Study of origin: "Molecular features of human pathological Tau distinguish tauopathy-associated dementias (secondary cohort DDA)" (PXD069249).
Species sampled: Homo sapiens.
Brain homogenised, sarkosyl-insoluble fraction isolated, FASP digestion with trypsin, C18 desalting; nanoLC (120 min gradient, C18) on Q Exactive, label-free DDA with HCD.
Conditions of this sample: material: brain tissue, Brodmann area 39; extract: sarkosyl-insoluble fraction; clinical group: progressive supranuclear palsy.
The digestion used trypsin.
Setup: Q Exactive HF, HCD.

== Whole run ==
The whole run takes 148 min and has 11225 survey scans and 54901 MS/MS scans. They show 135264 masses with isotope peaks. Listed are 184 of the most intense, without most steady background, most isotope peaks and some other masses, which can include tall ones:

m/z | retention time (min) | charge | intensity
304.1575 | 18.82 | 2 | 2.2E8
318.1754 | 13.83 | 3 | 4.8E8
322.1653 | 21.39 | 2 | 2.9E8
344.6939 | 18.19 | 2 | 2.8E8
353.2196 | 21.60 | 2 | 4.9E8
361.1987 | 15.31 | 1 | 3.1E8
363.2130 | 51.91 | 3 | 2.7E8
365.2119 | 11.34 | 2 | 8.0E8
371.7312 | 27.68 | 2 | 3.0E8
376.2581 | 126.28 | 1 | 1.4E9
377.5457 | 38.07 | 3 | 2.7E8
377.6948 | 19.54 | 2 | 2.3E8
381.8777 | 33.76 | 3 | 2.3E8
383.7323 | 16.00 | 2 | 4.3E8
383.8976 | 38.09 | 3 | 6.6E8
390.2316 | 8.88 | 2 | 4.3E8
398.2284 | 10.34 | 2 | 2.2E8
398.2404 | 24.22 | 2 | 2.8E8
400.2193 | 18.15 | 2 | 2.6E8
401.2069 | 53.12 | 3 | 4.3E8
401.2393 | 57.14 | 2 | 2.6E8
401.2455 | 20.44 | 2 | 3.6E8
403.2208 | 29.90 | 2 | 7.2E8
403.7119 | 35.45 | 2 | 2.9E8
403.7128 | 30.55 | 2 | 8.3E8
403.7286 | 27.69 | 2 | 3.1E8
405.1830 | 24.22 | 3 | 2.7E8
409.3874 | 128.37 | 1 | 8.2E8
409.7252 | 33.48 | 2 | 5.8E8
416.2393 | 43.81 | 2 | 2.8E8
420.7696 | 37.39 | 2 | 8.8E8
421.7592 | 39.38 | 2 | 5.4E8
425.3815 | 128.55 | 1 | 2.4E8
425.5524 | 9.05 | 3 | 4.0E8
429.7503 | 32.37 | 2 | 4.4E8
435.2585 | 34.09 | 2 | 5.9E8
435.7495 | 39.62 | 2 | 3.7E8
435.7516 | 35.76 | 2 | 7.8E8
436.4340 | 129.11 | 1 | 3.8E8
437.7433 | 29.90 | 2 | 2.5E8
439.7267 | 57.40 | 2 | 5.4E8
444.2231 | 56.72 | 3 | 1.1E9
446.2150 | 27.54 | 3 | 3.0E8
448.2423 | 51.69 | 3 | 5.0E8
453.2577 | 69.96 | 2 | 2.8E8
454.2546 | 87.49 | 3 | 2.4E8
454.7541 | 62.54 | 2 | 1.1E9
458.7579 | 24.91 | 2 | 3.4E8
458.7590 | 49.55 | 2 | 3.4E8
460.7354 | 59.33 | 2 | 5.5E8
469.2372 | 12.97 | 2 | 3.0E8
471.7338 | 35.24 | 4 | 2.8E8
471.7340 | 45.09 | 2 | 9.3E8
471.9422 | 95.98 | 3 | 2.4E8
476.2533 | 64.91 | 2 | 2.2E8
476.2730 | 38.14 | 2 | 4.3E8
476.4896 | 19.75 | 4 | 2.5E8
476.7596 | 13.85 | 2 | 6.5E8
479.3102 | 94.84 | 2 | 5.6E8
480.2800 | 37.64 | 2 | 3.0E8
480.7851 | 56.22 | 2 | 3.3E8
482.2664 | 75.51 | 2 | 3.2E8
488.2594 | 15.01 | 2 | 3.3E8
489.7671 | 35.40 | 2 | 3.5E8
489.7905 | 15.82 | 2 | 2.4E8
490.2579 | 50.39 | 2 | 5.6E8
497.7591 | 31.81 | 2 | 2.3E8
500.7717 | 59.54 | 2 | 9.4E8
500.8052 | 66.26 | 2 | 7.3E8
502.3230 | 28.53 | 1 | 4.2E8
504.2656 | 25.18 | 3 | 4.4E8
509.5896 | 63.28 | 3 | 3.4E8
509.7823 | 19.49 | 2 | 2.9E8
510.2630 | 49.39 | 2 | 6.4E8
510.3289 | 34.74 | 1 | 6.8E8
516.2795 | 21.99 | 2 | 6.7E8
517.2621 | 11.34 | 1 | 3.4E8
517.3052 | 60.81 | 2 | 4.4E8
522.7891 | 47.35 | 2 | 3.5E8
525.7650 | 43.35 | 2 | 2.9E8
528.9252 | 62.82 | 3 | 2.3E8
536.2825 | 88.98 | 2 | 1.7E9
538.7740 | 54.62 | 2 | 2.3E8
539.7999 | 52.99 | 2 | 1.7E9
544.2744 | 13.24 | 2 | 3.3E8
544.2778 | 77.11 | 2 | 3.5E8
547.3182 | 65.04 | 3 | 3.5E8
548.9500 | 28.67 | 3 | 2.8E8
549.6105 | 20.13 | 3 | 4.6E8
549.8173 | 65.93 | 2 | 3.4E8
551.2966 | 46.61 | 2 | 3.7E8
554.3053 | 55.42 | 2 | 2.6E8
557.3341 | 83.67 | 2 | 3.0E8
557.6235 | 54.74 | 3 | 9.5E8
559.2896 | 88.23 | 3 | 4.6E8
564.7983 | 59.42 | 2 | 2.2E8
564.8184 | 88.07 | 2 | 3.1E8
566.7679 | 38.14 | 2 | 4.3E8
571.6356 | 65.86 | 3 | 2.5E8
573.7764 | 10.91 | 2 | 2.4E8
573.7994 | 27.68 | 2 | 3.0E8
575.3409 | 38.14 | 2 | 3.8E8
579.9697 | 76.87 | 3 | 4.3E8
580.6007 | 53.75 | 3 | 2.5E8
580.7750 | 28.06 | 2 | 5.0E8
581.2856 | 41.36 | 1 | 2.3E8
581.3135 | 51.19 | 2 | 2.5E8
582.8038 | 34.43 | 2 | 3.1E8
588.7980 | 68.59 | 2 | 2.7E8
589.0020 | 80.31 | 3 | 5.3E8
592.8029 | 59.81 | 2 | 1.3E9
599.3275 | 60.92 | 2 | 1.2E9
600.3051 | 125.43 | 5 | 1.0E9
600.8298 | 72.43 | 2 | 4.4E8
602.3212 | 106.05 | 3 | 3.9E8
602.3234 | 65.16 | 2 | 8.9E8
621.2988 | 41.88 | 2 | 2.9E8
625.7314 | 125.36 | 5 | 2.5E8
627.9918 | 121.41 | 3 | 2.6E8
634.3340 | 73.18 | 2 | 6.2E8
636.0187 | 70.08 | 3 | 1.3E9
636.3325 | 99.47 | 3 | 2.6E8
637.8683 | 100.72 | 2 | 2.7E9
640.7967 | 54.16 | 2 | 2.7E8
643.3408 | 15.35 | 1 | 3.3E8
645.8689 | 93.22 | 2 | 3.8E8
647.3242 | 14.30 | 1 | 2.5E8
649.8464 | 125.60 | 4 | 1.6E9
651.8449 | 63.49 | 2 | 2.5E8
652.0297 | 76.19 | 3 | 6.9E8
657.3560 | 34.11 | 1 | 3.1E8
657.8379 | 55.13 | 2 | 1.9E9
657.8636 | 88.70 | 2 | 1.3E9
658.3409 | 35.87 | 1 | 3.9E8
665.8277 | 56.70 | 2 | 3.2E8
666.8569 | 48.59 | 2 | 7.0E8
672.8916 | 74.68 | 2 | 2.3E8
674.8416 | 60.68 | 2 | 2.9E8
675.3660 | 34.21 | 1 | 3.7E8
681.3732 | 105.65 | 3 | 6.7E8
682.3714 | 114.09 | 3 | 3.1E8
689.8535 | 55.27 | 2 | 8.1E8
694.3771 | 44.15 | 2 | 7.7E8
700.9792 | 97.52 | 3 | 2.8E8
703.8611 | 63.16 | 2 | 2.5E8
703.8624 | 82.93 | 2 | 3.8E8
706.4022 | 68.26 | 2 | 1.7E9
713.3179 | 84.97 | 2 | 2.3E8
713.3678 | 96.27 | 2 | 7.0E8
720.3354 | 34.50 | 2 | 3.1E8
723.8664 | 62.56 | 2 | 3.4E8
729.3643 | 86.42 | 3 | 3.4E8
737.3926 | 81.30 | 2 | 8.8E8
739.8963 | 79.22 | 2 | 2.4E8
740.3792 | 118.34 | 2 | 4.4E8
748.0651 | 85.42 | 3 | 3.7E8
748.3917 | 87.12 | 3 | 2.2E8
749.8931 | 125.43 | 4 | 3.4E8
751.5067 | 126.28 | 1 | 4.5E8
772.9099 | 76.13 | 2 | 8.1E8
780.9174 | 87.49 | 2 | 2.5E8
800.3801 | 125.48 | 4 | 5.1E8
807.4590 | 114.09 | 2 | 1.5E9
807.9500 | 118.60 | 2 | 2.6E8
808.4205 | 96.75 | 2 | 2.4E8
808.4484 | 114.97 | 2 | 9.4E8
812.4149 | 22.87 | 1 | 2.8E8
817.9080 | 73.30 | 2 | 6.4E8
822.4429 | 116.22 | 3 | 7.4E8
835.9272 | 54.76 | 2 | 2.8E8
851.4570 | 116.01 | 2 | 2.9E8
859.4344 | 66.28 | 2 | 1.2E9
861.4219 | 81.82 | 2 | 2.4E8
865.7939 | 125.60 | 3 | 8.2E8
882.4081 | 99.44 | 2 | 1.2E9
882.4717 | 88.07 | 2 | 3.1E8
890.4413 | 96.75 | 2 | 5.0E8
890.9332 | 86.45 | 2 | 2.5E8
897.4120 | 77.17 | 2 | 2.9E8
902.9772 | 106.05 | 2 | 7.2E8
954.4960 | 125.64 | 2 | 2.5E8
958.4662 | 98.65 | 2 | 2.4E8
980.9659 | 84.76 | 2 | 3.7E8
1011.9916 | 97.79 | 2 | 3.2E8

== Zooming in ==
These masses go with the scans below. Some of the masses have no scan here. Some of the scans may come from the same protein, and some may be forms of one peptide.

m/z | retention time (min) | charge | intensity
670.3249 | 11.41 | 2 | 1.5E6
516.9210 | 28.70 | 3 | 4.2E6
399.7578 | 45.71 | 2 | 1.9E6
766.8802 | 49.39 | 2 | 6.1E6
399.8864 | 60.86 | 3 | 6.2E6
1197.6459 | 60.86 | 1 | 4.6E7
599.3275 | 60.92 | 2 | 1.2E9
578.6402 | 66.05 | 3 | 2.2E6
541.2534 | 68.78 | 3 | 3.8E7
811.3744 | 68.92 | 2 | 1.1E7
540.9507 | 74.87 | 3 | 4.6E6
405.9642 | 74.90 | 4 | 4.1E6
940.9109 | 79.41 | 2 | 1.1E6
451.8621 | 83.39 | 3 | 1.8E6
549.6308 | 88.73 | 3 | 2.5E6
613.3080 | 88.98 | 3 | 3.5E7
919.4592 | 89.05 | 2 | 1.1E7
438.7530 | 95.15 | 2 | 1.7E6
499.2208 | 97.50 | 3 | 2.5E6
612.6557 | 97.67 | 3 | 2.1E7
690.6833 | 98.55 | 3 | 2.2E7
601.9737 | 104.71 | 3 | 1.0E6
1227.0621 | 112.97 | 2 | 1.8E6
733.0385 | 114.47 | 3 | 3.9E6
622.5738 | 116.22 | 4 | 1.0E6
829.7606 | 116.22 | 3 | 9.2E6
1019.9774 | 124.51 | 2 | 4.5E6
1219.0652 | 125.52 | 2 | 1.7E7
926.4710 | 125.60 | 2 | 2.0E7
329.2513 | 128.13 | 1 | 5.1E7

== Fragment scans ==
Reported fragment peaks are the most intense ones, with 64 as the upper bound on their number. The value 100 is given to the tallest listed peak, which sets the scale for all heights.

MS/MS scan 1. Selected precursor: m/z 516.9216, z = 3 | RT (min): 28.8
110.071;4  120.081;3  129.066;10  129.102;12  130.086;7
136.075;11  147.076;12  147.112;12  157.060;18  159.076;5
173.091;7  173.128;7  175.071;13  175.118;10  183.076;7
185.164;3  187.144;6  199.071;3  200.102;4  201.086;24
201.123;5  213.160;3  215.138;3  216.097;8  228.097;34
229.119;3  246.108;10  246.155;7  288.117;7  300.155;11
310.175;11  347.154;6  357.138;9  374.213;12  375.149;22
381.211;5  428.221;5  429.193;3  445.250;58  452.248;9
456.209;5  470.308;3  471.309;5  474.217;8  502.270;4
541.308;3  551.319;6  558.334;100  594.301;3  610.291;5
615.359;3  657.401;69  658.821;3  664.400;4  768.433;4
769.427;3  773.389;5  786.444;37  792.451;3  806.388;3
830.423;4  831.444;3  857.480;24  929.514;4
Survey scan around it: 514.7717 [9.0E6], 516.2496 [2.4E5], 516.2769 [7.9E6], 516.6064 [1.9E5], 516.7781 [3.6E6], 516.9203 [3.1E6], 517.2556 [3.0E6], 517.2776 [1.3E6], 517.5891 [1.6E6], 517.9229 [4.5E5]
Ion assignments:
m/z 147.112: y1+ +K
m/z 310.175: y2+ +Y
m/z 381.211: y3+ +A
m/z 452.248: y4+ +A
m/z 551.319: y5+ +V
m/z 664.400: y6+ +L
m/z 792.451: y7+ +Q
m/z 929.514: y8+ +H
m/z 216.097: b2+ +TN
m/z 129.102: y1-H2O+
m/z 130.086: y1-NH3+
m/z 147.076: y2-NH3++
m/z 594.301: y10-NH3++
m/z 658.821: y11-NH3++
m/z 199.071: b2-NH3+
m/z 110.071: imm. H
m/z 136.075: imm. Y
Suggested sequence: TNEQM(ox)HQLVAAYK
Est. probability: 0.90
Protein: Annexin A6 (ANXA6, P08133)
Likely co-fragmented peptide: SSAEVIAQAR/2 at m/z 516.28, with b2+ 175.071, y1+ 175.118, b3+ 246.108, y2+ 246.155, y3+ 374.213, b4+ 375.149, y4+ 445.250, b5+ 474.217, y5+ 558.334, y6+ 657.401, y7+ 786.444, y8+ 857.480

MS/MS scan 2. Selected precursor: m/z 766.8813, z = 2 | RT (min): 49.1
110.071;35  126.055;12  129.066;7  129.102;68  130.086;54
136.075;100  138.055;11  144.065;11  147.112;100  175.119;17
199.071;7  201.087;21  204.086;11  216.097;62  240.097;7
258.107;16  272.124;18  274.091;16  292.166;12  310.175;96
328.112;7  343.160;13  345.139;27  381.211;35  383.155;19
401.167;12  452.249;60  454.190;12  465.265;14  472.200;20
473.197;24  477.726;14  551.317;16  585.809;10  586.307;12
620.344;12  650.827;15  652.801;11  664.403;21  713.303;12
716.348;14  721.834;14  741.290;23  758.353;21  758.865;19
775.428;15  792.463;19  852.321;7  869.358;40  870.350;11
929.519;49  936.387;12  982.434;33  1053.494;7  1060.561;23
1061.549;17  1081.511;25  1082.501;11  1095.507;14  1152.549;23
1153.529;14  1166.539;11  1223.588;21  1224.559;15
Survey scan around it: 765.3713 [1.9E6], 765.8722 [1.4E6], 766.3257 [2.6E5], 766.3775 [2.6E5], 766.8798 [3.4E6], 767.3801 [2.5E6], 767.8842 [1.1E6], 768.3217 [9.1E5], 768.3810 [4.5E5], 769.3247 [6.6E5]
Relative to scan 1, the neutral mass is about 15.99 Da lighter. Shared peaks include that scan's y1+, y2+, y3+, y4+, y5+, y6+, y7+ and y8+.
Ion assignments:
m/z 147.112: y1+ +K
m/z 310.175: y2+ +Y
m/z 381.211: y3+ +A
m/z 452.249: y4+ +A
m/z 551.317: y5+ +V
m/z 664.403: y6+ +L
m/z 792.463: y7+ +Q
m/z 929.519: y8+ +H
m/z 465.265: y8++
m/z 1060.561: y9+ +M
m/z 716.348: y12++ +NEQ
m/z 216.097: b2+ +TN
m/z 345.139: b3+ +E
m/z 473.197: b4+ +Q
m/z 741.290: b6+ +MH
m/z 869.358: b7+ +Q
m/z 982.434: b8+ +L
m/z 1081.511: b9+ +V
m/z 1152.549: b10+ +A
m/z 1223.588: b11+ +A
m/z 129.102: y1-H2O+
m/z 130.086: y1-NH3+
m/z 292.166: y2-H2O+
m/z 775.428: y7-NH3+
m/z 586.307: y10-NH3++
m/z 650.827: y11-NH3++
m/z 199.071: b2-NH3+
m/z 328.112: b3-NH3+
m/z 852.321: b7-NH3+
m/z 713.303: a6+
m/z 758.353: parent-NH3++
m/z 240.097: internal-EQ-H2O
m/z 258.107: internal-EQ
m/z 110.071: imm. H
m/z 136.075: imm. Y
Suggested sequence: TNEQMHQLVAAYK
Est. probability: 0.99
Protein: Annexin A6 (ANXA6, P08133)

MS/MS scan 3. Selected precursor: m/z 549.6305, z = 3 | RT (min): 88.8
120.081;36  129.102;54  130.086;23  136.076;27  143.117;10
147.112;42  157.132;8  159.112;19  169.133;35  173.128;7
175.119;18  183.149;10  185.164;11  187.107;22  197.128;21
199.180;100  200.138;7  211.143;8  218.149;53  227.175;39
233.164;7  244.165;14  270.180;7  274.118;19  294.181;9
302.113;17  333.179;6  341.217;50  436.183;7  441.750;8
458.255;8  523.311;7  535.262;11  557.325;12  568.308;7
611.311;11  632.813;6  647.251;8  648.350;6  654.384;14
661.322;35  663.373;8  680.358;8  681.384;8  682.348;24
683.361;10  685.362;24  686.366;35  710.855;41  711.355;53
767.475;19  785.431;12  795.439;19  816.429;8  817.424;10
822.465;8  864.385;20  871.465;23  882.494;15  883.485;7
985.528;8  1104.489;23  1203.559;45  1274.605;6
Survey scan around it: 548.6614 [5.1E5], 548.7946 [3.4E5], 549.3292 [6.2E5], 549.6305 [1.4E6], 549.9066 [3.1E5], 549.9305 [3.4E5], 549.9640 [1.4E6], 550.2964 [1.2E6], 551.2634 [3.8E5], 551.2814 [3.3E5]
Ion assignments:
m/z 147.112: y1+ +K
m/z 218.149: y2+ +A
m/z 333.179: y3+ +D
m/z 436.183: y4+ +C
m/z 864.385: y8+
m/z 632.813: y11++ +LMR
m/z 661.322: y12++ +G
m/z 710.855: y13++ +V
m/z 227.175: b2+ +LI
m/z 129.102: y1-H2O+
m/z 130.086: y1-NH3+
m/z 200.138: y2-H2O+
m/z 199.180: a2+
m/z 270.180: internal-IVG
m/z 458.255: internal-GLMR
m/z 647.251: internal-PPAYCD
m/z 136.076: imm. Y
m/z 711.355: y13++ M+1
Suggested sequence: LIVGLMRPPAYCDAK
Est. probability: 0.99
Protein: Annexin A6 (ANXA6, P08133)

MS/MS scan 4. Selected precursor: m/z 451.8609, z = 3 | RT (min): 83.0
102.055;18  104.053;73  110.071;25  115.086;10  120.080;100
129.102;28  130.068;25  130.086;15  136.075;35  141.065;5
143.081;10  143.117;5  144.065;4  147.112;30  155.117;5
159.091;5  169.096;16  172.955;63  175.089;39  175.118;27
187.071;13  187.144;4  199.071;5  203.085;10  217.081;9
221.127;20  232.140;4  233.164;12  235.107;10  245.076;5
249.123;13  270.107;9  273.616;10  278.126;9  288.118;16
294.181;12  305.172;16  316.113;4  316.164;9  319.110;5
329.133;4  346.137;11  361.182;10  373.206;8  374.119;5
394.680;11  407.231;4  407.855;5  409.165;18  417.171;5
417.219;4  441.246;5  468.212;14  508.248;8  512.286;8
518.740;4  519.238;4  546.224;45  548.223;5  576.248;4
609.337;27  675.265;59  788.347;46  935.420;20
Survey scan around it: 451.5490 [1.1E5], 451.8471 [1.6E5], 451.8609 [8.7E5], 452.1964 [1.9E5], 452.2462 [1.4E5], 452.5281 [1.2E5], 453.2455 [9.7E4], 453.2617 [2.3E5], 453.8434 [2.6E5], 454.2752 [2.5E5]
Ion assignments:
m/z 175.118: y1+ +R
m/z 278.126: y2+ +C
m/z 409.165: y3+ +M
m/z 546.224: y4+ +H
m/z 273.616: y4++
m/z 675.265: y5+ +E
m/z 788.347: y6+ +L
m/z 394.680: y6++
m/z 935.420: y7+ +F
m/z 468.212: y7++
m/z 518.740: y8++ +T
m/z 576.248: y9++ +D
m/z 203.085: b2+ +MA
m/z 329.133: y5-H2O++
m/z 548.223: b5-H2O+
m/z 175.089: a2+
m/z 187.071: internal-AD
m/z 199.071: internal-DT-H2O
m/z 217.081: internal-DT
m/z 221.127: internal-TF-CO
m/z 249.123: internal-TF
m/z 270.107: internal-ADT-H2O
m/z 288.118: internal-ADT
m/z 102.055: imm. E
m/z 104.053: imm. M
m/z 110.071: imm. H
m/z 120.080: imm. F
m/z 519.238: y8++ M+1
Suggested sequence: MADTFLEHMCR
Est. probability: 0.99
Protein: Pyruvate kinase PKM (PKM, P14618)

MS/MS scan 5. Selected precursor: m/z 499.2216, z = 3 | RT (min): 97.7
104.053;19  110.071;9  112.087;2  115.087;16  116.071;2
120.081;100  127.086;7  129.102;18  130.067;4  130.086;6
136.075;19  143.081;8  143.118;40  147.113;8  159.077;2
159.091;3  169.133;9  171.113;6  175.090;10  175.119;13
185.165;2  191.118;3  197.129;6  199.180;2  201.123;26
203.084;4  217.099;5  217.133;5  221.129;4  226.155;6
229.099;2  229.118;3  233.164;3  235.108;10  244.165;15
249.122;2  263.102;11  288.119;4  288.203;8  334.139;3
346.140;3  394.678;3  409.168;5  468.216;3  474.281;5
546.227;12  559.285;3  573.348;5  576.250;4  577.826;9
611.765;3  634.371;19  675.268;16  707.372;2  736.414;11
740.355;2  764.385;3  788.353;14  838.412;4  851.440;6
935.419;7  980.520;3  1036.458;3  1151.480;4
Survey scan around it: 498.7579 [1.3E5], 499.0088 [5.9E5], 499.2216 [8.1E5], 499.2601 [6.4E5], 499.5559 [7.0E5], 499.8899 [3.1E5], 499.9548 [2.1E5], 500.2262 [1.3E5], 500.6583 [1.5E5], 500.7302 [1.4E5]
Compared with scan 4, this peptide measures about 142.08 Da heavier. Shared peaks include scan 4's y3+, y4+, y5+, y6+, y6++, y7+, y7++ and y9++.
Ion assignments:
m/z 175.119: y1+ +R
m/z 409.168: y3+ +MC
m/z 546.227: y4+ +H
m/z 675.268: y5+ +E
m/z 788.353: y6+ +L
m/z 394.678: y6++
m/z 935.419: y7+ +F
m/z 468.216: y7++
m/z 1036.458: y8+ +T
m/z 1151.480: y9+ +D
m/z 576.250: y9++
m/z 611.765: y10++ +A
m/z 143.081: b2+ +AA
m/z 115.087: a2+
m/z 175.090: internal-AM-CO
m/z 203.084: internal-AM
m/z 221.129: internal-TF-CO
m/z 249.122: internal-TF
m/z 288.119: internal-ADT
m/z 104.053: imm. M
m/z 110.071: imm. H
m/z 112.087: imm. R-NH3
m/z 120.081: imm. F
Suggested sequence: AAMADTFLEHMCR
Est. probability: 0.99
Protein: Pyruvate kinase PKM (PKM, P14618)

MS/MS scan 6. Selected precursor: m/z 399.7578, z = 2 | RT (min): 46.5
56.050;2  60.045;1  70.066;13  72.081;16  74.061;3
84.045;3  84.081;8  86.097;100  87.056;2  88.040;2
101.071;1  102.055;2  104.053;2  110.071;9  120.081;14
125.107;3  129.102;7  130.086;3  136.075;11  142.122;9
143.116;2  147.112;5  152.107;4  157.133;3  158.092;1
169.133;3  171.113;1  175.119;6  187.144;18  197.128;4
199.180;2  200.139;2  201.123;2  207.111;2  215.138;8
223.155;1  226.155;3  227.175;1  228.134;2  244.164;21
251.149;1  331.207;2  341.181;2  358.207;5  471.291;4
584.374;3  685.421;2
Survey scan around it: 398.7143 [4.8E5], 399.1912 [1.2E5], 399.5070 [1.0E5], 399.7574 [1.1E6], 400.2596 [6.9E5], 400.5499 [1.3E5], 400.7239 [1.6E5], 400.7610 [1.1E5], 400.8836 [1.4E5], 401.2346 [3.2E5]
Ion assignments:
m/z 147.112: y1+ +K
m/z 244.164: y2+ +P
m/z 358.207: y3+ +N
m/z 471.291: y4+ +L
m/z 584.374: y5+ +L
m/z 685.421: y6+ +T
m/z 215.138: b2+ +LT
m/z 129.102: y1-H2O+
m/z 130.086: y1-NH3+
m/z 226.155: y2-H2O+
m/z 341.181: y3-NH3+
m/z 197.128: b2-H2O+
m/z 187.144: a2+
m/z 199.180: internal-LL-CO
m/z 200.139: internal-LN-CO
m/z 227.175: internal-LL
m/z 228.134: internal-LN
m/z 70.066: imm. P
m/z 74.061: imm. T
m/z 84.081: imm. K-NH3
m/z 86.097: imm. L/I
m/z 87.056: imm. N
Suggested sequence: LTLLNPK
Est. probability: 0.95
Protein: ATP-citrate synthase (ACLY, P53396)

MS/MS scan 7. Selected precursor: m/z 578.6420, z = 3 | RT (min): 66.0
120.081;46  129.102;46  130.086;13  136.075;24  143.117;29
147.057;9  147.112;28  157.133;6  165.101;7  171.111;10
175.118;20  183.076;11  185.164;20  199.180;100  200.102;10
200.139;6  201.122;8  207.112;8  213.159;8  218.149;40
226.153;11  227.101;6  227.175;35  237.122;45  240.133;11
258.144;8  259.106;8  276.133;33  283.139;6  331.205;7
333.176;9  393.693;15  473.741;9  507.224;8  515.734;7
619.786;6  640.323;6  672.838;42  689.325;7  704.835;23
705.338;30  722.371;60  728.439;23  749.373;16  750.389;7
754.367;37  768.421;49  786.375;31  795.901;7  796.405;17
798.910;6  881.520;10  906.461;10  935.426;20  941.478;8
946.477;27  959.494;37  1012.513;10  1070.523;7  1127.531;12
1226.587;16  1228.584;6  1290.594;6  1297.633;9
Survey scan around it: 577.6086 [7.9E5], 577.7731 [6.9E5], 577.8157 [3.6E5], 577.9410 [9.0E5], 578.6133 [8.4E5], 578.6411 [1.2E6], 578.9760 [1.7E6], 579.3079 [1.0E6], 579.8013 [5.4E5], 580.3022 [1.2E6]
Against scan 3, this peptide measures about 87.03 Da heavier. The peaks in common include scan 3's b2+, y1+, y2+ and y3+. Moved by the same mass, divided by the ion's charge: scan 3's y12++ to 704.835, y13++ to 754.367.
Ion assignments:
m/z 147.112: y1+ +K
m/z 218.149: y2+ +A
m/z 333.176: y3+ +D
m/z 507.224: y4+ +C(pam)
m/z 935.426: y8+
m/z 619.786: y10++ +M(ox)R
m/z 704.835: y12++ +GL
m/z 754.367: y13++ +V
m/z 227.175: b2+ +LI
m/z 129.102: y1-H2O+
m/z 130.086: y1-NH3+
m/z 200.139: y2-H2O+
m/z 201.122: y2-NH3+
m/z 672.838: y12-CH4SO++
m/z 722.371: y13-CH4SO++
m/z 199.180: a2+
m/z 136.075: imm. Y
m/z 705.338: y12++ M+1
Suggested sequence: LIVGLM(ox)RPPAYC(pam)DAK
Est. probability: 0.85
Protein: Annexin A6 (ANXA6, P08133)

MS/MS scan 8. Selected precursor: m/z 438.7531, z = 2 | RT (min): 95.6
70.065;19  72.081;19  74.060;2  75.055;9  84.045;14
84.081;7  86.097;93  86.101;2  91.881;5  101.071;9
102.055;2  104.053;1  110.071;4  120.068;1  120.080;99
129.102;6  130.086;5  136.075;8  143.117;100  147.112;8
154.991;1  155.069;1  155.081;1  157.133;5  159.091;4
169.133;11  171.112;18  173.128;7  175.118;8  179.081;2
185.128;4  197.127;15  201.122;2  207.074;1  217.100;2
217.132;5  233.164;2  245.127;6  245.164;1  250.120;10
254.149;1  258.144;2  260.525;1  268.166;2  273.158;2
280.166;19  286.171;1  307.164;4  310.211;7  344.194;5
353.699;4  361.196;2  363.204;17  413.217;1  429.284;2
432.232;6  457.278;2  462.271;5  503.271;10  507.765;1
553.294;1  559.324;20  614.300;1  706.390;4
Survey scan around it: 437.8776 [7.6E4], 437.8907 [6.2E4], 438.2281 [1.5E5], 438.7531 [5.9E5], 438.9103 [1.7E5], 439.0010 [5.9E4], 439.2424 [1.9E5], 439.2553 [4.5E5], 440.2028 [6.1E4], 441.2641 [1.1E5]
Ion assignments:
m/z 147.112: y1+ +K
m/z 250.120: y2+ +C
m/z 363.204: y3+ +L
m/z 462.271: y4+ +V
m/z 559.324: y5+ +P
m/z 280.166: y5++
m/z 706.390: y6+ +F
m/z 353.699: y6++
m/z 171.112: b2+ +GI
m/z 129.102: y1-H2O+
m/z 130.086: y1-NH3+
m/z 143.117: a2+
m/z 169.133: internal-PV-CO
m/z 197.127: internal-PV
m/z 217.100: internal-LC
m/z 217.132: internal-FP-CO
m/z 245.127: internal-FP
m/z 310.211: internal-PVL
m/z 344.194: internal-FPV
m/z 413.217: internal-PVLC
m/z 457.278: internal-IFPV
m/z 70.065: imm. P
m/z 72.081: imm. V
m/z 84.081: imm. K-NH3
m/z 86.097: imm. L/I
m/z 120.080: imm. F
Suggested sequence: GIFPVLCK
Est. probability: 0.99
Protein: Pyruvate kinase PKM (PKM, P14618)

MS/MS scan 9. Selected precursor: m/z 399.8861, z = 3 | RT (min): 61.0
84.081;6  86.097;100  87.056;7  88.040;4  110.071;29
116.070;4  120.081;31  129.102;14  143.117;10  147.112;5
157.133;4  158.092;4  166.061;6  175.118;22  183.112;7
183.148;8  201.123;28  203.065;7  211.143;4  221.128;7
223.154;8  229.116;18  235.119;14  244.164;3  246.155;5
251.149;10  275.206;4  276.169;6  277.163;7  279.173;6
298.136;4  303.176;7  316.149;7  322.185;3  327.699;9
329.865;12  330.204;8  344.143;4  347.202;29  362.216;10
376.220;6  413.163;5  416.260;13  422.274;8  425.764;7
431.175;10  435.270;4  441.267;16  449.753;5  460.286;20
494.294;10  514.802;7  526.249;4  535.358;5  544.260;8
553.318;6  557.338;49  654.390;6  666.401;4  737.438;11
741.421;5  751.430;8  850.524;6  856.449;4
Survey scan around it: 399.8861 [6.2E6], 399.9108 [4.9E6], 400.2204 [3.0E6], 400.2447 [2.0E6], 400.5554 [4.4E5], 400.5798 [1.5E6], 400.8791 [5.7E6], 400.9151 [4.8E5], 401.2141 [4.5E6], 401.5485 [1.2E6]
Ion assignments:
m/z 175.118: y1+ +R
m/z 246.155: y2+ +A
m/z 347.202: y3+ +T
m/z 460.286: y4+ +I
m/z 557.338: y5+ +P
m/z 279.173: y5++
m/z 654.390: y6+ +P
m/z 327.699: y6++
m/z 741.421: y7+ +S
m/z 856.449: y8+ +D
m/z 229.116: b2+ +LD
m/z 544.260: b5+ +IDS
m/z 158.092: y1-NH3+
m/z 526.249: b5-H2O+
m/z 201.123: a2+
m/z 183.148: internal-PI-CO
m/z 203.065: internal-DS
m/z 211.143: internal-PI
m/z 316.149: internal-IDS
m/z 344.143: internal-DID
m/z 431.175: internal-DIDS
m/z 86.097: imm. L/I
m/z 88.040: imm. D
Suggested sequence: LDIDSPPITAR
Est. probability: 0.99
Protein: Pyruvate kinase PKM (PKM, P14618)

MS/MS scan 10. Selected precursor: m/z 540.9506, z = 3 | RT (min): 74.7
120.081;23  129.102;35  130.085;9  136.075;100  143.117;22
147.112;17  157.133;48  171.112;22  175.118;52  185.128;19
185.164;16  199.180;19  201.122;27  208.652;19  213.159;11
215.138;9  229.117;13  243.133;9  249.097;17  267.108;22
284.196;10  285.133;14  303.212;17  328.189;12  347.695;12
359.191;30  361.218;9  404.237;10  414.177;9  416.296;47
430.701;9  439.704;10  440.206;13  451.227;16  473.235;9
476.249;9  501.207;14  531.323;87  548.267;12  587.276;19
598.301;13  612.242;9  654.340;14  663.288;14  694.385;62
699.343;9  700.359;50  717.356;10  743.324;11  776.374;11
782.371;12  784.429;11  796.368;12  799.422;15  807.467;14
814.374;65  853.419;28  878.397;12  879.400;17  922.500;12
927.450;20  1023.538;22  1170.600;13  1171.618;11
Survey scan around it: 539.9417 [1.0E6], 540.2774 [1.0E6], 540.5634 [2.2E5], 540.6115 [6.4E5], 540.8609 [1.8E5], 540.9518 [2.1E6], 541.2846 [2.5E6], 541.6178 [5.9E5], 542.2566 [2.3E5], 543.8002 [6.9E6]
Ion assignments:
m/z 175.118: y1+ +R
m/z 303.212: y2+ +K
m/z 416.296: y3+ +I
m/z 208.652: y3++
m/z 531.323: y4+ +D
m/z 694.385: y5+ +Y
m/z 347.695: y5++
m/z 807.467: y6+ +L
m/z 404.237: y6++
m/z 922.500: y7+ +D
m/z 1023.538: y8+ +T
m/z 1170.600: y9+ +F
m/z 654.340: y10++ +H
m/z 185.128: b2+ +AL
m/z 451.227: b4+ +EH
m/z 598.301: b5+ +F
m/z 699.343: b6+ +T
m/z 814.374: b7+ +D
m/z 927.450: b8+ +L
m/z 796.368: b7-H2O+
m/z 157.133: a2+
m/z 201.122: internal-DL-CO
m/z 215.138: internal-LE-CO
m/z 229.117: internal-DL
m/z 243.133: internal-LE
m/z 249.097: internal-EH-H2O
m/z 267.108: internal-EH
m/z 285.133: internal-HF
m/z 414.177: internal-EHF
m/z 501.207: internal-HFTD
m/z 120.081: imm. F
m/z 136.075: imm. Y
Suggested sequence: ALEHFTDLYDIKR
Est. probability: 0.99
Protein: Clathrin heavy chain 1 (CLTC, Q00610)
Likely co-fragmented peptide: YSMVGGNLVINNPDK/3 at m/z 540.94, with y1+ 147.112, y3+ 359.191, y4+ 473.235, y5+ 587.276, y6+ 700.359, y7+ 799.422

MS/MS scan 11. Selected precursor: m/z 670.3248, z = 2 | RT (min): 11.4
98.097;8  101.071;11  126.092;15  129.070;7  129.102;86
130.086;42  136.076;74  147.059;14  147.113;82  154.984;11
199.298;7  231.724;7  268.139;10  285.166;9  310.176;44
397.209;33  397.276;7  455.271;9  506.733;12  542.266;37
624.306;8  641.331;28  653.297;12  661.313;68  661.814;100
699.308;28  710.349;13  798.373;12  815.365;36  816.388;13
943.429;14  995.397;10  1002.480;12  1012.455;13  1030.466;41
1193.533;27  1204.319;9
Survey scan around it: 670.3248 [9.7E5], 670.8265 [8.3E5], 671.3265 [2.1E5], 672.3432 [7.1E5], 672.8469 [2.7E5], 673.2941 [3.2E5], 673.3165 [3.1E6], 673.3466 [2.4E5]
Ion assignments:
m/z 147.113: y1+ +K
m/z 310.176: y2+ +Y
m/z 397.209: y3+ +S
m/z 699.308: y5+ +C(pam)Q
m/z 798.373: y6+ +V
m/z 285.166: b2+ +QR
m/z 542.266: b4+ +QE
m/z 641.331: b5+ +V
m/z 943.429: b7+ +C(pam)Q
m/z 1030.466: b8+ +S
m/z 1193.533: b9+ +Y
m/z 129.102: y1-H2O+
m/z 130.086: y1-NH3+
m/z 268.139: b2-NH3+
m/z 624.306: b5-NH3+
m/z 1012.455: b8-H2O+
m/z 506.733: b8-H2O++
m/z 101.071: a1+
m/z 1002.480: a8+
m/z 661.313: parent-H2O++
m/z 661.814: parent-NH3++
m/z 136.076: imm. Y
Suggested sequence: QRQEVC(pam)QSYK
Est. probability: 0.75
Protein: Annexin A6 (ANXA6, P08133), if the peptide is right

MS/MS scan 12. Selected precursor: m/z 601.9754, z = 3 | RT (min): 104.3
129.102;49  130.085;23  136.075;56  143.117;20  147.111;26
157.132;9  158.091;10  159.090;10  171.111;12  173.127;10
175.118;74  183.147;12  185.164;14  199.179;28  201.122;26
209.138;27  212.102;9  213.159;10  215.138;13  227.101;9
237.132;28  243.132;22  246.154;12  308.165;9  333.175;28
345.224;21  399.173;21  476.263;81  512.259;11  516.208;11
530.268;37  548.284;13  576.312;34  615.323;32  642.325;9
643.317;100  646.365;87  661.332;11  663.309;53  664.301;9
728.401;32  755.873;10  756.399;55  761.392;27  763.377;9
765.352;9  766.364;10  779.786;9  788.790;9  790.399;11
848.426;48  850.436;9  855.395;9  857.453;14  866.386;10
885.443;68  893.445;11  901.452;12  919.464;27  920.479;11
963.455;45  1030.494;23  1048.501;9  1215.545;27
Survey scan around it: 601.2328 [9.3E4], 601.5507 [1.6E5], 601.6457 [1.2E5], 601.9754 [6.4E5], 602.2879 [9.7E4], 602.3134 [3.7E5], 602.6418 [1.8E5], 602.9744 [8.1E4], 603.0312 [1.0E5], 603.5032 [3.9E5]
Ion assignments:
m/z 175.118: y1+ +R
m/z 246.154: y2+ +A
m/z 345.224: y3+ +V
m/z 476.263: y4+ +M
m/z 646.365: y6+ +GI
m/z 761.392: y7+ +D
m/z 848.426: y8+ +S
m/z 919.464: y9+ +A
m/z 1048.501: y10+ +E
m/z 643.317: b5+
m/z 756.399: b6+ +L
m/z 885.443: b7+ +E
m/z 158.091: y1-NH3+
m/z 901.452: y9-H2O+
m/z 1030.494: y10-H2O+
m/z 615.323: a5+
m/z 728.401: a6+
m/z 857.453: a7+
m/z 143.117: internal-GI-CO
m/z 171.111: internal-GI
m/z 215.138: internal-EI-CO
m/z 243.132: internal-EI
Suggested sequence: RFD(-h2o)EILEASDGIMVAR
Est. probability: 0.75
Other candidates: RFDE(-h2o)ILEASDGIMVAR, probability 0.10
The site of the modification is ambiguous.
Protein: Pyruvate kinase PKM (PKM, P14618)

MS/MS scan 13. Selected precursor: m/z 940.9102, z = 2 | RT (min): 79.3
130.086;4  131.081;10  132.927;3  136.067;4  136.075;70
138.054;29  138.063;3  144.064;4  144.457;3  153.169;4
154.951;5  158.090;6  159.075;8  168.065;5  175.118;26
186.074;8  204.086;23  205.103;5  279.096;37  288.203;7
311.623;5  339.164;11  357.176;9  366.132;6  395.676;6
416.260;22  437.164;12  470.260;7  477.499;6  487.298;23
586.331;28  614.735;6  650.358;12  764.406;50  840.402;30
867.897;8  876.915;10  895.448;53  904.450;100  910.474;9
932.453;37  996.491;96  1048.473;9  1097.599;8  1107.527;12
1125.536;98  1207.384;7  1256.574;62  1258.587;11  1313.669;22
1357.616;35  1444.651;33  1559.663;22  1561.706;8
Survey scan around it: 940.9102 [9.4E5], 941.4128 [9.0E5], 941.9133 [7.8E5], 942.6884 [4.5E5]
Ion assignments:
m/z 175.118: y1+ +R
m/z 288.203: y2+ +I
m/z 416.260: y3+ +Q
m/z 487.298: y4+ +A
m/z 650.358: y5+ +Y
m/z 764.406: y6+ +N
m/z 895.448: y7+ +M
m/z 996.491: y8+ +T
m/z 1125.536: y9+ +E
m/z 1256.574: y10+ +M
m/z 1357.616: y11+ +T
m/z 1444.651: y12+ +S
m/z 1559.663: y13+ +D
m/z 159.075: b2+ +SA
m/z 437.164: b4+ +YD
m/z 158.090: y1-NH3+
m/z 1107.527: y9-H2O+
m/z 131.081: a2+
m/z 279.096: internal-YD
m/z 136.075: imm. Y
Suggested sequence: SAYDSTMETMNYAQIR
Est. probability: 0.99
Protein: ATP-citrate synthase (ACLY, P53396)

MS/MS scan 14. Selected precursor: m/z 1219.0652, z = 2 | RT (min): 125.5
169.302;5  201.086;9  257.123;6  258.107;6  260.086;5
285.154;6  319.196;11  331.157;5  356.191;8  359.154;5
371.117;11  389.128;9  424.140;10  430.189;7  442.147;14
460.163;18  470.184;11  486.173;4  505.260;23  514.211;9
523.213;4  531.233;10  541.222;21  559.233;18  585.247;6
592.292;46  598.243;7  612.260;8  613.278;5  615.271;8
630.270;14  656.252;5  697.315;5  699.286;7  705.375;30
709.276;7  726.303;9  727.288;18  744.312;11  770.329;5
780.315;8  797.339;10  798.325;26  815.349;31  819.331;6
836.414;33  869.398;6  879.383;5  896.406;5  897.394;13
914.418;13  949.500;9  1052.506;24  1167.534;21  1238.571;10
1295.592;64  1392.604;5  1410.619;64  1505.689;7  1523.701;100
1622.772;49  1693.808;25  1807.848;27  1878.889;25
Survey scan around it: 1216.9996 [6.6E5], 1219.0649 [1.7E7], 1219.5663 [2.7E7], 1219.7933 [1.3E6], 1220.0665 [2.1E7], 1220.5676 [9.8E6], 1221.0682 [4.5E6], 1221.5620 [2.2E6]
Ion assignments:
m/z 319.196: y3+ +TAK
m/z 505.260: y5+ +GE
m/z 592.292: y6+ +S
m/z 705.375: y7+ +L
m/z 836.414: y8+ +M
m/z 949.500: y9+ +I
m/z 1052.506: y10+ +C
m/z 1167.534: y11+ +D
m/z 1238.571: y12+ +A
m/z 1295.592: y13+ +G
m/z 1410.619: y14+ +D
m/z 1523.701: y15+ +L
m/z 1622.772: y16+ +V
m/z 1693.808: y17+ +A
m/z 1807.848: y18+ +N
m/z 1878.889: y19+ +A
m/z 201.086: b2+ +AE
m/z 258.107: b3+ +G
m/z 460.163: b5+ +SD
m/z 559.233: b6+ +V
m/z 630.270: b7+ +A
m/z 744.312: b8+ +N
m/z 815.349: b9+ +A
m/z 914.418: b10+ +V
m/z 1392.604: y14-H2O+
m/z 1505.689: y15-H2O+
m/z 541.222: b6-H2O+
m/z 612.260: b7-H2O+
m/z 726.303: b8-H2O+
m/z 727.288: b8-NH3+
m/z 797.339: b9-H2O+
m/z 798.325: b9-NH3+
m/z 896.406: b10-H2O+
m/z 897.394: b10-NH3+
m/z 257.123: internal-ANA
m/z 260.086: internal-GSD
m/z 285.154: internal-VAN
m/z 356.191: internal-VANA
m/z 359.154: internal-GSDV
m/z 389.128: internal-EGSD
Suggested sequence: AEGSDVANAVLDGADCIMLSGETAK
Est. probability: 0.99
Protein: Pyruvate kinase PKM (PKM, P14618)

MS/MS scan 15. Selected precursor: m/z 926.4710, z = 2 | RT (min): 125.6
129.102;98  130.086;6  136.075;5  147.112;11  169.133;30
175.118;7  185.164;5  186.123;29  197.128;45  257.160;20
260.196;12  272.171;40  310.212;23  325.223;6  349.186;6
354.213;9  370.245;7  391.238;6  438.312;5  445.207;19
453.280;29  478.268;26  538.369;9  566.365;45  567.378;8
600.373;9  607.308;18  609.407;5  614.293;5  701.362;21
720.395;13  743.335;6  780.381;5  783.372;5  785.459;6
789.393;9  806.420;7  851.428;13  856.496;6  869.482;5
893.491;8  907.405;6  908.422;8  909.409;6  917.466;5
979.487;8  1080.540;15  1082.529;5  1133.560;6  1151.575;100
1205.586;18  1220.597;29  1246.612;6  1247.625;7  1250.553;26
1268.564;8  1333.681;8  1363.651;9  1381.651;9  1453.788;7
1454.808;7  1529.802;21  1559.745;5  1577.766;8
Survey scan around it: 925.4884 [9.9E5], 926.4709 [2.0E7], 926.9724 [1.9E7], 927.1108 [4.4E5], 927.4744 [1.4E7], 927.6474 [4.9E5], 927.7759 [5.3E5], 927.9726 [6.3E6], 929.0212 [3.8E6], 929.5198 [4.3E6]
Ion assignments:
m/z 147.112: y1+ +K
m/z 260.196: y2+ +I
m/z 391.238: y3+ +M
m/z 478.268: y4+ +S
m/z 607.308: y5+ +E
m/z 720.395: y6+ +L
m/z 851.428: y7+ +M
m/z 979.487: y8+ +Q
m/z 1080.540: y9+ +T
m/z 1151.575: y10+ +A
m/z 257.160: b3+ +AGK
m/z 354.213: b4+ +P
m/z 453.280: b5+ +V
m/z 566.365: b6+ +I
m/z 701.362: b7+ +C(diox)
m/z 129.102: y1-H2O+
m/z 130.086: y1-NH3+
m/z 1133.560: y10-H2O+
m/z 1268.564: y11-H2O+
m/z 1381.651: y12-H2O+
m/z 1577.766: y14-H2O+
m/z 789.393: y14-H2O++
m/z 538.369: a6+
m/z 917.466: parent-H2O++
m/z 169.133: internal-PV-CO
m/z 186.123: internal-GK
m/z 197.128: internal-PV
m/z 310.212: internal-PVI
m/z 325.223: internal-KPV
m/z 445.207: internal-PVIC(diox)
Suggested sequence: AGKPVIC(diox)ATQMLESMIK
Est. probability: 0.90
Protein: Pyruvate kinase PKM (PKM, P14618)

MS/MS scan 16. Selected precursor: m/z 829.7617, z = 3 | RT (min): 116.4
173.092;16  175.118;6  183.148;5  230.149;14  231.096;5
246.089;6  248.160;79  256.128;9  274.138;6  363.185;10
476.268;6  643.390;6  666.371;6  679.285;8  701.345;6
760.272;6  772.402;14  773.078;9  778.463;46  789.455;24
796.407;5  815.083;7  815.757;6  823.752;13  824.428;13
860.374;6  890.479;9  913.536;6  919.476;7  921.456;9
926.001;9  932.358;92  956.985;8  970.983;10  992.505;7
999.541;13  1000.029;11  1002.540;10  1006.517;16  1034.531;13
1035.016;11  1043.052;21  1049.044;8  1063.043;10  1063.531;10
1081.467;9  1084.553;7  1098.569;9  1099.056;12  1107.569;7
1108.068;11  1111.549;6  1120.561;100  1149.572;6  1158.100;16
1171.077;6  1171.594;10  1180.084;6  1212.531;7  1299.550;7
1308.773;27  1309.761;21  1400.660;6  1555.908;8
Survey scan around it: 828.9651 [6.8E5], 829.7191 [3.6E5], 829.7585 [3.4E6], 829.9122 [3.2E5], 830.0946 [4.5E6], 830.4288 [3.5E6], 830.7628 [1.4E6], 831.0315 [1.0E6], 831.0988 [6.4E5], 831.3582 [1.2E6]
Ion assignments:
m/z 248.160: y2+ +TK
m/z 363.185: y3+ +D
m/z 476.268: y4+ +L
m/z 913.536: y9+
m/z 1555.908: y14+
m/z 778.463: y14++
m/z 890.479: y16++ +SD(na)
m/z 926.001: y17++ +A
m/z 999.541: y18++ +F
m/z 1043.052: y19++ +S
m/z 1107.569: y20++ +E
m/z 1158.100: y21++ +T
m/z 772.402: y21+++
m/z 173.092: b2+ +TA
m/z 274.138: b3+ +T
m/z 932.358: b9+
m/z 921.456: b17++
m/z 970.983: b18++ +V
m/z 1006.517: b19++ +A
m/z 1063.043: b20++ +L
m/z 1120.561: b21++ +D
m/z 1171.077: b22++ +T
m/z 230.149: y2-H2O+
m/z 1034.531: y19-NH3++
m/z 1098.569: y20-H2O++
m/z 1099.056: y20-NH3++
m/z 1149.572: y21-NH3++
m/z 256.128: b3-H2O+
m/z 1400.660: b13-H2O+
m/z 1111.549: b21-H2O++
m/z 823.752: parent-H2O+++
m/z 231.096: internal-TE
m/z 643.390: internal-PILYR
m/z 1108.068: y20++ M+1
Suggested sequence: TATESFASDPILYRPVAVALDTK and a sodium ion in place of a proton (+21.982 Da), position not fixed by the fragments
Est. probability: 0.90
Protein: Pyruvate kinase PKM (PKM, P14618)

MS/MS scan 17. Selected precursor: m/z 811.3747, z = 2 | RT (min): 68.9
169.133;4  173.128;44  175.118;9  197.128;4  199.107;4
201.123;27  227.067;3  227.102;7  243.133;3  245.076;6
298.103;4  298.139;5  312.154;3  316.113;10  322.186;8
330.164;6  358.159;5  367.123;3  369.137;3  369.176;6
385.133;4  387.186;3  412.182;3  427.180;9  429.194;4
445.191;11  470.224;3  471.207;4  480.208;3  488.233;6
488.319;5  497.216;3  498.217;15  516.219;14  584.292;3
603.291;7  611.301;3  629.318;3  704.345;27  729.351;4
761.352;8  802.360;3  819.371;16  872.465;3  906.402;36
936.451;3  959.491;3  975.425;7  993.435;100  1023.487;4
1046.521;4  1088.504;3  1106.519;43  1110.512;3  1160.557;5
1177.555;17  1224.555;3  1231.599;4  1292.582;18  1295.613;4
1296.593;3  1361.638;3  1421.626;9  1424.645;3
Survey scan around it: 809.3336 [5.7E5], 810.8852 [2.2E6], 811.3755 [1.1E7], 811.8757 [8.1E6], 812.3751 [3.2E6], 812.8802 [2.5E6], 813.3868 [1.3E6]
Ion assignments:
m/z 175.118: y1+ +R
m/z 322.186: y2+ +F
m/z 704.345: y6+
m/z 819.371: y7+ +D
m/z 906.402: y8+ +S
m/z 993.435: y9+ +S
m/z 497.216: y9++
m/z 1106.519: y10+ +L
m/z 1177.555: y11+ +A
m/z 1292.582: y12+ +D
m/z 1421.626: y13+ +E
m/z 201.123: b2+ +SL
m/z 330.164: b3+ +E
m/z 445.191: b4+ +D
m/z 629.318: b6+ +AL
m/z 975.425: y9-H2O+
m/z 1088.504: y10-H2O+
m/z 312.154: b3-H2O+
m/z 427.180: b4-H2O+
m/z 498.217: b5-H2O+
m/z 611.301: b6-H2O+
m/z 173.128: a2+
m/z 227.067: internal-ED-H2O
m/z 243.133: internal-LE
m/z 245.076: internal-ED
m/z 298.103: internal-EDA-H2O
m/z 316.113: internal-EDA
m/z 358.159: internal-LED
m/z 387.186: internal-DALS
m/z 429.194: internal-LEDA
Suggested sequence: SLEDALSSDTSGHFR
Est. probability: 0.99
Protein: Annexin A6 (ANXA6, P08133)

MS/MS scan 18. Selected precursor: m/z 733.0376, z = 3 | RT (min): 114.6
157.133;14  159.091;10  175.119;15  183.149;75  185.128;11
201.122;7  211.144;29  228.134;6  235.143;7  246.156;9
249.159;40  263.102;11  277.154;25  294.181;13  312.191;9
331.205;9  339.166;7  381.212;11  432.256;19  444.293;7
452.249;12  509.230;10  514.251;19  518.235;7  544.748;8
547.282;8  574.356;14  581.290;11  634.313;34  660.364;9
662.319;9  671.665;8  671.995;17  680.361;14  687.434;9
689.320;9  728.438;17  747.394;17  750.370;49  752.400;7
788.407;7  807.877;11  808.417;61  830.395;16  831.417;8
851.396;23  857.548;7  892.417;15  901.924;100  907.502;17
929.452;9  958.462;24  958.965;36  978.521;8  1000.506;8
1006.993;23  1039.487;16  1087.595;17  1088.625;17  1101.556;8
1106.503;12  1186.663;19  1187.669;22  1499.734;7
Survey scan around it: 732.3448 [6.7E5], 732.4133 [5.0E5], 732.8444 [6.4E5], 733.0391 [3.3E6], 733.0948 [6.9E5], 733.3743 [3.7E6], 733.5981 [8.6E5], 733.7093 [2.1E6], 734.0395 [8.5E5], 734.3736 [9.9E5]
Ion assignments: no assignments
Suggested sequence: none found

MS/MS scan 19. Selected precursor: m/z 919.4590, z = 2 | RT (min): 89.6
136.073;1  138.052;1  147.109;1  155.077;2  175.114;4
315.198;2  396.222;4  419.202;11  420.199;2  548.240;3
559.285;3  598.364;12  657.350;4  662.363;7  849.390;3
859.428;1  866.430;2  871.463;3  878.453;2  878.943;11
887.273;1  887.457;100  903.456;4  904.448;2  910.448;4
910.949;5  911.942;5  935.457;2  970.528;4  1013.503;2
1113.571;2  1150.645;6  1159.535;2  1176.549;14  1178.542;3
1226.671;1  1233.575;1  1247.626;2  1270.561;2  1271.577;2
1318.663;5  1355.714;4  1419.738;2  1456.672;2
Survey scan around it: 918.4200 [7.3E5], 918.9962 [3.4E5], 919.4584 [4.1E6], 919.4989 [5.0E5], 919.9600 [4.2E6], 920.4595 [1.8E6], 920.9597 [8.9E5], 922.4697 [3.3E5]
Ion assignments:
m/z 662.363: y6+
m/z 935.457: y9+ +ASD
m/z 419.202: b3+ +RFD
m/z 548.240: b4+ +E
m/z 903.456: b7+ +ILE
m/z 1176.549: b10+ +ASD
m/z 1233.575: b11+ +G
m/z 598.364: y6-CH4SO+
m/z 871.463: y9-CH4SO+
m/z 1226.671: y12-CH4SO+
m/z 1355.714: y13-CH4SO+
m/z 1159.535: b10-NH3+
m/z 887.457: parent-CH4SO++
m/z 910.448: parent-H2O++
m/z 910.949: parent-NH3++
Suggested sequence: RFDEILEASDGIM(ox)VAR
Est. probability: 0.90
Protein: Pyruvate kinase PKM (PKM, P14618)

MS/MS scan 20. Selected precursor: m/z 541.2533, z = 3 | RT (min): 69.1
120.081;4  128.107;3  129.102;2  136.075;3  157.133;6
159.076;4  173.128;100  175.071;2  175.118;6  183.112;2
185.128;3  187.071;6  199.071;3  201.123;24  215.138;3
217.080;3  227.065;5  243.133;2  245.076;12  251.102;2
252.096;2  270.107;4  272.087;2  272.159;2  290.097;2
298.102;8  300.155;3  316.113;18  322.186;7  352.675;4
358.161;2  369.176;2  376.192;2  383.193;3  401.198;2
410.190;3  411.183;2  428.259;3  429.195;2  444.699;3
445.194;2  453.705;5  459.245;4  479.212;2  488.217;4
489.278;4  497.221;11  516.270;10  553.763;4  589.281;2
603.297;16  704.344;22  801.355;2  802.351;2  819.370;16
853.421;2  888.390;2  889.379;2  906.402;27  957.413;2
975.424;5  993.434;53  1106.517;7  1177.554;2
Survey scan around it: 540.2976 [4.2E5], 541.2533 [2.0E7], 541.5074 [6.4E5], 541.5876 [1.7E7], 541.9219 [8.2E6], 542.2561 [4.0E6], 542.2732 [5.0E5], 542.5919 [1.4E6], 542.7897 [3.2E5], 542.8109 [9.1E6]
The same neutral mass as scan 17, in a different charge state and at about the same time. Recurring here: scan 17's y2+, y6+, y7+, y8+, y9+, y9++, y10+ and y11+.
Ion assignments:
m/z 175.118: y1+ +R
m/z 322.186: y2+ +F
m/z 459.245: y3+ +H
m/z 516.270: y4+ +G
m/z 603.297: y5+ +S
m/z 704.344: y6+ +T
m/z 352.675: y6++
m/z 819.370: y7+ +D
m/z 410.190: y7++
m/z 906.402: y8+ +S
m/z 453.705: y8++
m/z 993.434: y9+ +S
m/z 497.221: y9++
m/z 1106.517: y10+ +L
m/z 553.763: y10++
m/z 1177.554: y11+ +A
m/z 589.281: y11++
m/z 201.123: b2+ +SL
m/z 445.194: b4+ +ED
m/z 801.355: y7-H2O+
m/z 802.351: y7-NH3+
m/z 888.390: y8-H2O+
m/z 889.379: y8-NH3+
m/z 444.699: y8-H2O++
m/z 975.424: y9-H2O+
m/z 488.217: y9-H2O++
m/z 183.112: b2-H2O+
m/z 173.128: a2+
m/z 157.133: internal-AL-CO
m/z 159.076: internal-DA-CO
m/z 175.071: internal-SS
m/z 185.128: internal-AL
m/z 187.071: internal-DA
m/z 199.071: internal-DT-H2O
m/z 215.138: internal-LE-CO
m/z 217.080: internal-DT
m/z 227.065: internal-ED-H2O
m/z 243.133: internal-LE
m/z 245.076: internal-ED
m/z 272.087: internal-SSD-H2O
m/z 272.159: internal-ALS
m/z 290.097: internal-SSD
m/z 298.102: internal-EDA-H2O
m/z 300.155: internal-DAL
m/z 316.113: internal-EDA
m/z 358.161: internal-LED
m/z 429.195: internal-LEDA
m/z 120.081: imm. F
Suggested sequence: SLEDALSSDTSGHFR
Est. probability: 0.99
Protein: Annexin A6 (ANXA6, P08133)

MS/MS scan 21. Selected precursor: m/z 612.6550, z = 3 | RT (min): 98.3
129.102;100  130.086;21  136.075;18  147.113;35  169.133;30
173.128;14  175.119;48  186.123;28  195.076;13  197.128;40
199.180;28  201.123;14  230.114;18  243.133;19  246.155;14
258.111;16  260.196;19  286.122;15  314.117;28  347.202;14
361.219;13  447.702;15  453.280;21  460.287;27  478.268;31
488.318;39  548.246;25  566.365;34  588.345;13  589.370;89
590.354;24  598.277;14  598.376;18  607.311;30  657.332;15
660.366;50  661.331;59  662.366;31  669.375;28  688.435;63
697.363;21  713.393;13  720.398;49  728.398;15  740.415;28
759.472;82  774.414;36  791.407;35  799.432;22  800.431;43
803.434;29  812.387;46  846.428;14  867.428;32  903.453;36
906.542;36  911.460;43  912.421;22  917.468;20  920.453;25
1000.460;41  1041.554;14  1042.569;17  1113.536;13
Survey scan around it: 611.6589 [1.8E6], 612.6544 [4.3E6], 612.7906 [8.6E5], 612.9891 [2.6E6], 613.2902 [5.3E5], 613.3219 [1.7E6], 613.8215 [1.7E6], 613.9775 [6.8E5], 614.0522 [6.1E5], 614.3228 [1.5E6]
Against scan 15, the neutral mass is about 15.98 Da lighter. Recurring here: scan 15's b5+, b6+, y1+, y2+, y4+, y5+ and y6+.
Ion assignments:
m/z 147.113: y1+ +K
m/z 260.196: y2+ +I
m/z 478.268: y4+ +SM
m/z 607.311: y5+ +E
m/z 720.398: y6+ +L
m/z 867.428: y7+ +M(ox)
m/z 453.280: b5+
m/z 566.365: b6+ +I
m/z 669.375: b7+ +C
m/z 740.415: b8+ +A
m/z 129.102: y1-H2O+
m/z 130.086: y1-NH3+
m/z 803.434: y7-CH4SO+
Suggested sequence: AGKPVICATQM(ox)LESMIK
Est. probability: 0.99
Protein: Pyruvate kinase PKM (PKM, P14618)
Likely co-fragmented peptide: KTQEQLALEMAELTAR/3 at m/z 611.33, with y1+ 175.119, y2+ 246.155, y3+ 347.202, y4+ 460.287, y6+ 660.366, y7+ 791.407, b7+ 799.432, y8+ 920.453, b9+ 1041.554

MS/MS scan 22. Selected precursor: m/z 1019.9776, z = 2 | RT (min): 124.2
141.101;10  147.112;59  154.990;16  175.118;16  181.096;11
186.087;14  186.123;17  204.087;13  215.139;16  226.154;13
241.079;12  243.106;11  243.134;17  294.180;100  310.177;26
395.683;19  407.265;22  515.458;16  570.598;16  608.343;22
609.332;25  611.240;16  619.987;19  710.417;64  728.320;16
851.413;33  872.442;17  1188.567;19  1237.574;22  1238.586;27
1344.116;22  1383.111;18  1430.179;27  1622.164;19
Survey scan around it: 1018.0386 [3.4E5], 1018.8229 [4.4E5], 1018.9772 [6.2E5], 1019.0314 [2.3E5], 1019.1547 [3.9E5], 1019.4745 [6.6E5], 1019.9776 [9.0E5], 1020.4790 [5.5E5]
Ion assignments:
m/z 147.112: y1+ +K
m/z 294.180: y2+ +F
m/z 407.265: y3+ +L
m/z 608.343: y5+ +NS
m/z 851.413: y7+ +NE
m/z 186.087: b2+ +GQ
Suggested sequence: GQCDLELINVCNENSLFK
Est. probability: 0.90
Protein: Clathrin heavy chain 1 (CLTC, Q00610)

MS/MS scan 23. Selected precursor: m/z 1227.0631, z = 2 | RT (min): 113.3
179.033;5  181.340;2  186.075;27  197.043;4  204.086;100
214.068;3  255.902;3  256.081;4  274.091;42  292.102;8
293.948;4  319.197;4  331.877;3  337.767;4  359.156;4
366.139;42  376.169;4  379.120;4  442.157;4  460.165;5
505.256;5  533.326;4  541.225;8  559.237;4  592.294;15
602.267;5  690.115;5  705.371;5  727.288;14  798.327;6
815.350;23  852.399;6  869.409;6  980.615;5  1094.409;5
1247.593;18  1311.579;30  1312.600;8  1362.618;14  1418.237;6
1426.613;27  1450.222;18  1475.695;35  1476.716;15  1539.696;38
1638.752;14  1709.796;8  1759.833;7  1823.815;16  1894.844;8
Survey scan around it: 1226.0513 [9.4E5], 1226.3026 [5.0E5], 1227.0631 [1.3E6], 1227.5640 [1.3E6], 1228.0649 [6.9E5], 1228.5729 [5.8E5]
Relative to scan 14, the neutral mass is about 16.00 Da heavier. The peaks in common include that scan's b5+, b6+, b9+, y3+, y5+, y6+ and y7+. Shifted by that mass: scan 14's y8+ to 852.399, y13+ to 1311.579, y14+ to 1426.613, y15+ to 1539.696, y16+ to 1638.752.
Ion assignments:
m/z 319.197: y3+ +TAK
m/z 505.256: y5+ +GE
m/z 592.294: y6+ +S
m/z 705.371: y7+ +L
m/z 852.399: y8+ +M(ox)
m/z 1311.579: y13+
m/z 1426.613: y14+ +D
m/z 1539.696: y15+ +L
m/z 1638.752: y16+ +V
m/z 1709.796: y17+ +A
m/z 1823.815: y18+ +N
m/z 1894.844: y19+ +A
m/z 460.165: b5+
m/z 559.237: b6+ +V
m/z 815.350: b9+ +ANA
m/z 1247.593: y13-CH4SO+
m/z 1362.618: y14-CH4SO+
m/z 1475.695: y15-CH4SO+
m/z 1759.833: y18-CH4SO+
m/z 442.157: b5-H2O+
m/z 541.225: b6-H2O+
m/z 727.288: b8-NH3+
m/z 798.327: b9-NH3+
m/z 359.156: internal-GSDV
Suggested sequence: AEGSDVANAVLDGADCIM(ox)LSGETAK
Est. probability: 0.99
Protein: Pyruvate kinase PKM (PKM, P14618)

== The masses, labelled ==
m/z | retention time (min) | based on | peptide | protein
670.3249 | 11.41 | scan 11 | QRQEVC(pam)QSYK (uncertain) | ANXA6, if the peptide is right
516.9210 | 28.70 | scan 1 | TNEQM(ox)HQLVAAYK | ANXA6
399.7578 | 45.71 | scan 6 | LTLLNPK | ACLY
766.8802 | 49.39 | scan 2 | TNEQMHQLVAAYK | ANXA6
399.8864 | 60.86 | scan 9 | LDIDSPPITAR | PKM
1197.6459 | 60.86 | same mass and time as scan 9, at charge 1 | LDIDSPPITAR | PKM
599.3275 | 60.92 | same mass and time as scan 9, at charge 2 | LDIDSPPITAR | PKM
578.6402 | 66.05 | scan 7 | LIVGLM(ox)RPPAYC(pam)DAK | ANXA6
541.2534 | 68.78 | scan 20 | SLEDALSSDTSGHFR | ANXA6
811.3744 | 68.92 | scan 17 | SLEDALSSDTSGHFR | ANXA6
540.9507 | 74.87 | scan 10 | ALEHFTDLYDIKR | CLTC
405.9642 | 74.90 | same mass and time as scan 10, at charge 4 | ALEHFTDLYDIKR | CLTC
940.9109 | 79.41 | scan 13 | SAYDSTMETMNYAQIR | ACLY
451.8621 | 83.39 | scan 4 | MADTFLEHMCR | PKM
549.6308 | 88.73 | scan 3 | LIVGLMRPPAYCDAK | ANXA6
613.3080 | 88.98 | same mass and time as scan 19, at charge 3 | RFDEILEASDGIM(ox)VAR | PKM
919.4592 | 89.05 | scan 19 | RFDEILEASDGIM(ox)VAR | PKM
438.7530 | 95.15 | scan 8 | GIFPVLCK | PKM
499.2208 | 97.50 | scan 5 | AAMADTFLEHMCR | PKM
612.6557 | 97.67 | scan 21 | AGKPVICATQM(ox)LESMIK | PKM
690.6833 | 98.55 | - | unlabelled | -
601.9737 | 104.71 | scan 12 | RFD(-h2o)EILEASDGIMVAR (site uncertain) | PKM
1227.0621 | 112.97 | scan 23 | AEGSDVANAVLDGADCIM(ox)LSGETAK | PKM
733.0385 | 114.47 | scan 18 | unlabelled | -
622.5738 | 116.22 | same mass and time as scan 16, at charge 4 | TATESFASDPILYRPVAVALDTK + a sodium ion in place of a proton (+21.982 Da) (site open) | PKM
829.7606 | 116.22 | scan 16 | TATESFASDPILYRPVAVALDTK with a sodium ion in place of a proton (+21.982 Da) (unlocalised) | PKM
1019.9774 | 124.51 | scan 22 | GQCDLELINVCNENSLFK | CLTC
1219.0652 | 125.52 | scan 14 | AEGSDVANAVLDGADCIMLSGETAK | PKM
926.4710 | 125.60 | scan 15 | AGKPVIC(diox)ATQMLESMIK | PKM
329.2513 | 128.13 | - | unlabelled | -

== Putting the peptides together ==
- Scans 1, 2, 3, 7, 17 and 20: 3 peptides of Annexin A6 (ANXA6, P08133). These scans cover residues 85-99, 123-135 and 484-498 of its 673 residues. Scan 11 may belong here too.
- Scans 4, 5, 8, 9, 12, 14, 15, 16, 19, 21 and 23: 8 peptides of Pyruvate kinase PKM (PKM, P14618). These scans cover residues 20-43, 93-115, 279-294, 320-336, 343-367 and 468-475 of its 531 residues.
- Scans 6 and 13: 2 peptides of ATP-citrate synthase (ACLY, P53396). These scans cover residues 266-272 and 577-592 of its 1101 residues.
- Scans 10 and 22: 2 peptides of Clathrin heavy chain 1 (CLTC, Q00610). These scans cover residues 626-638 and 924-941 of its 1675 residues.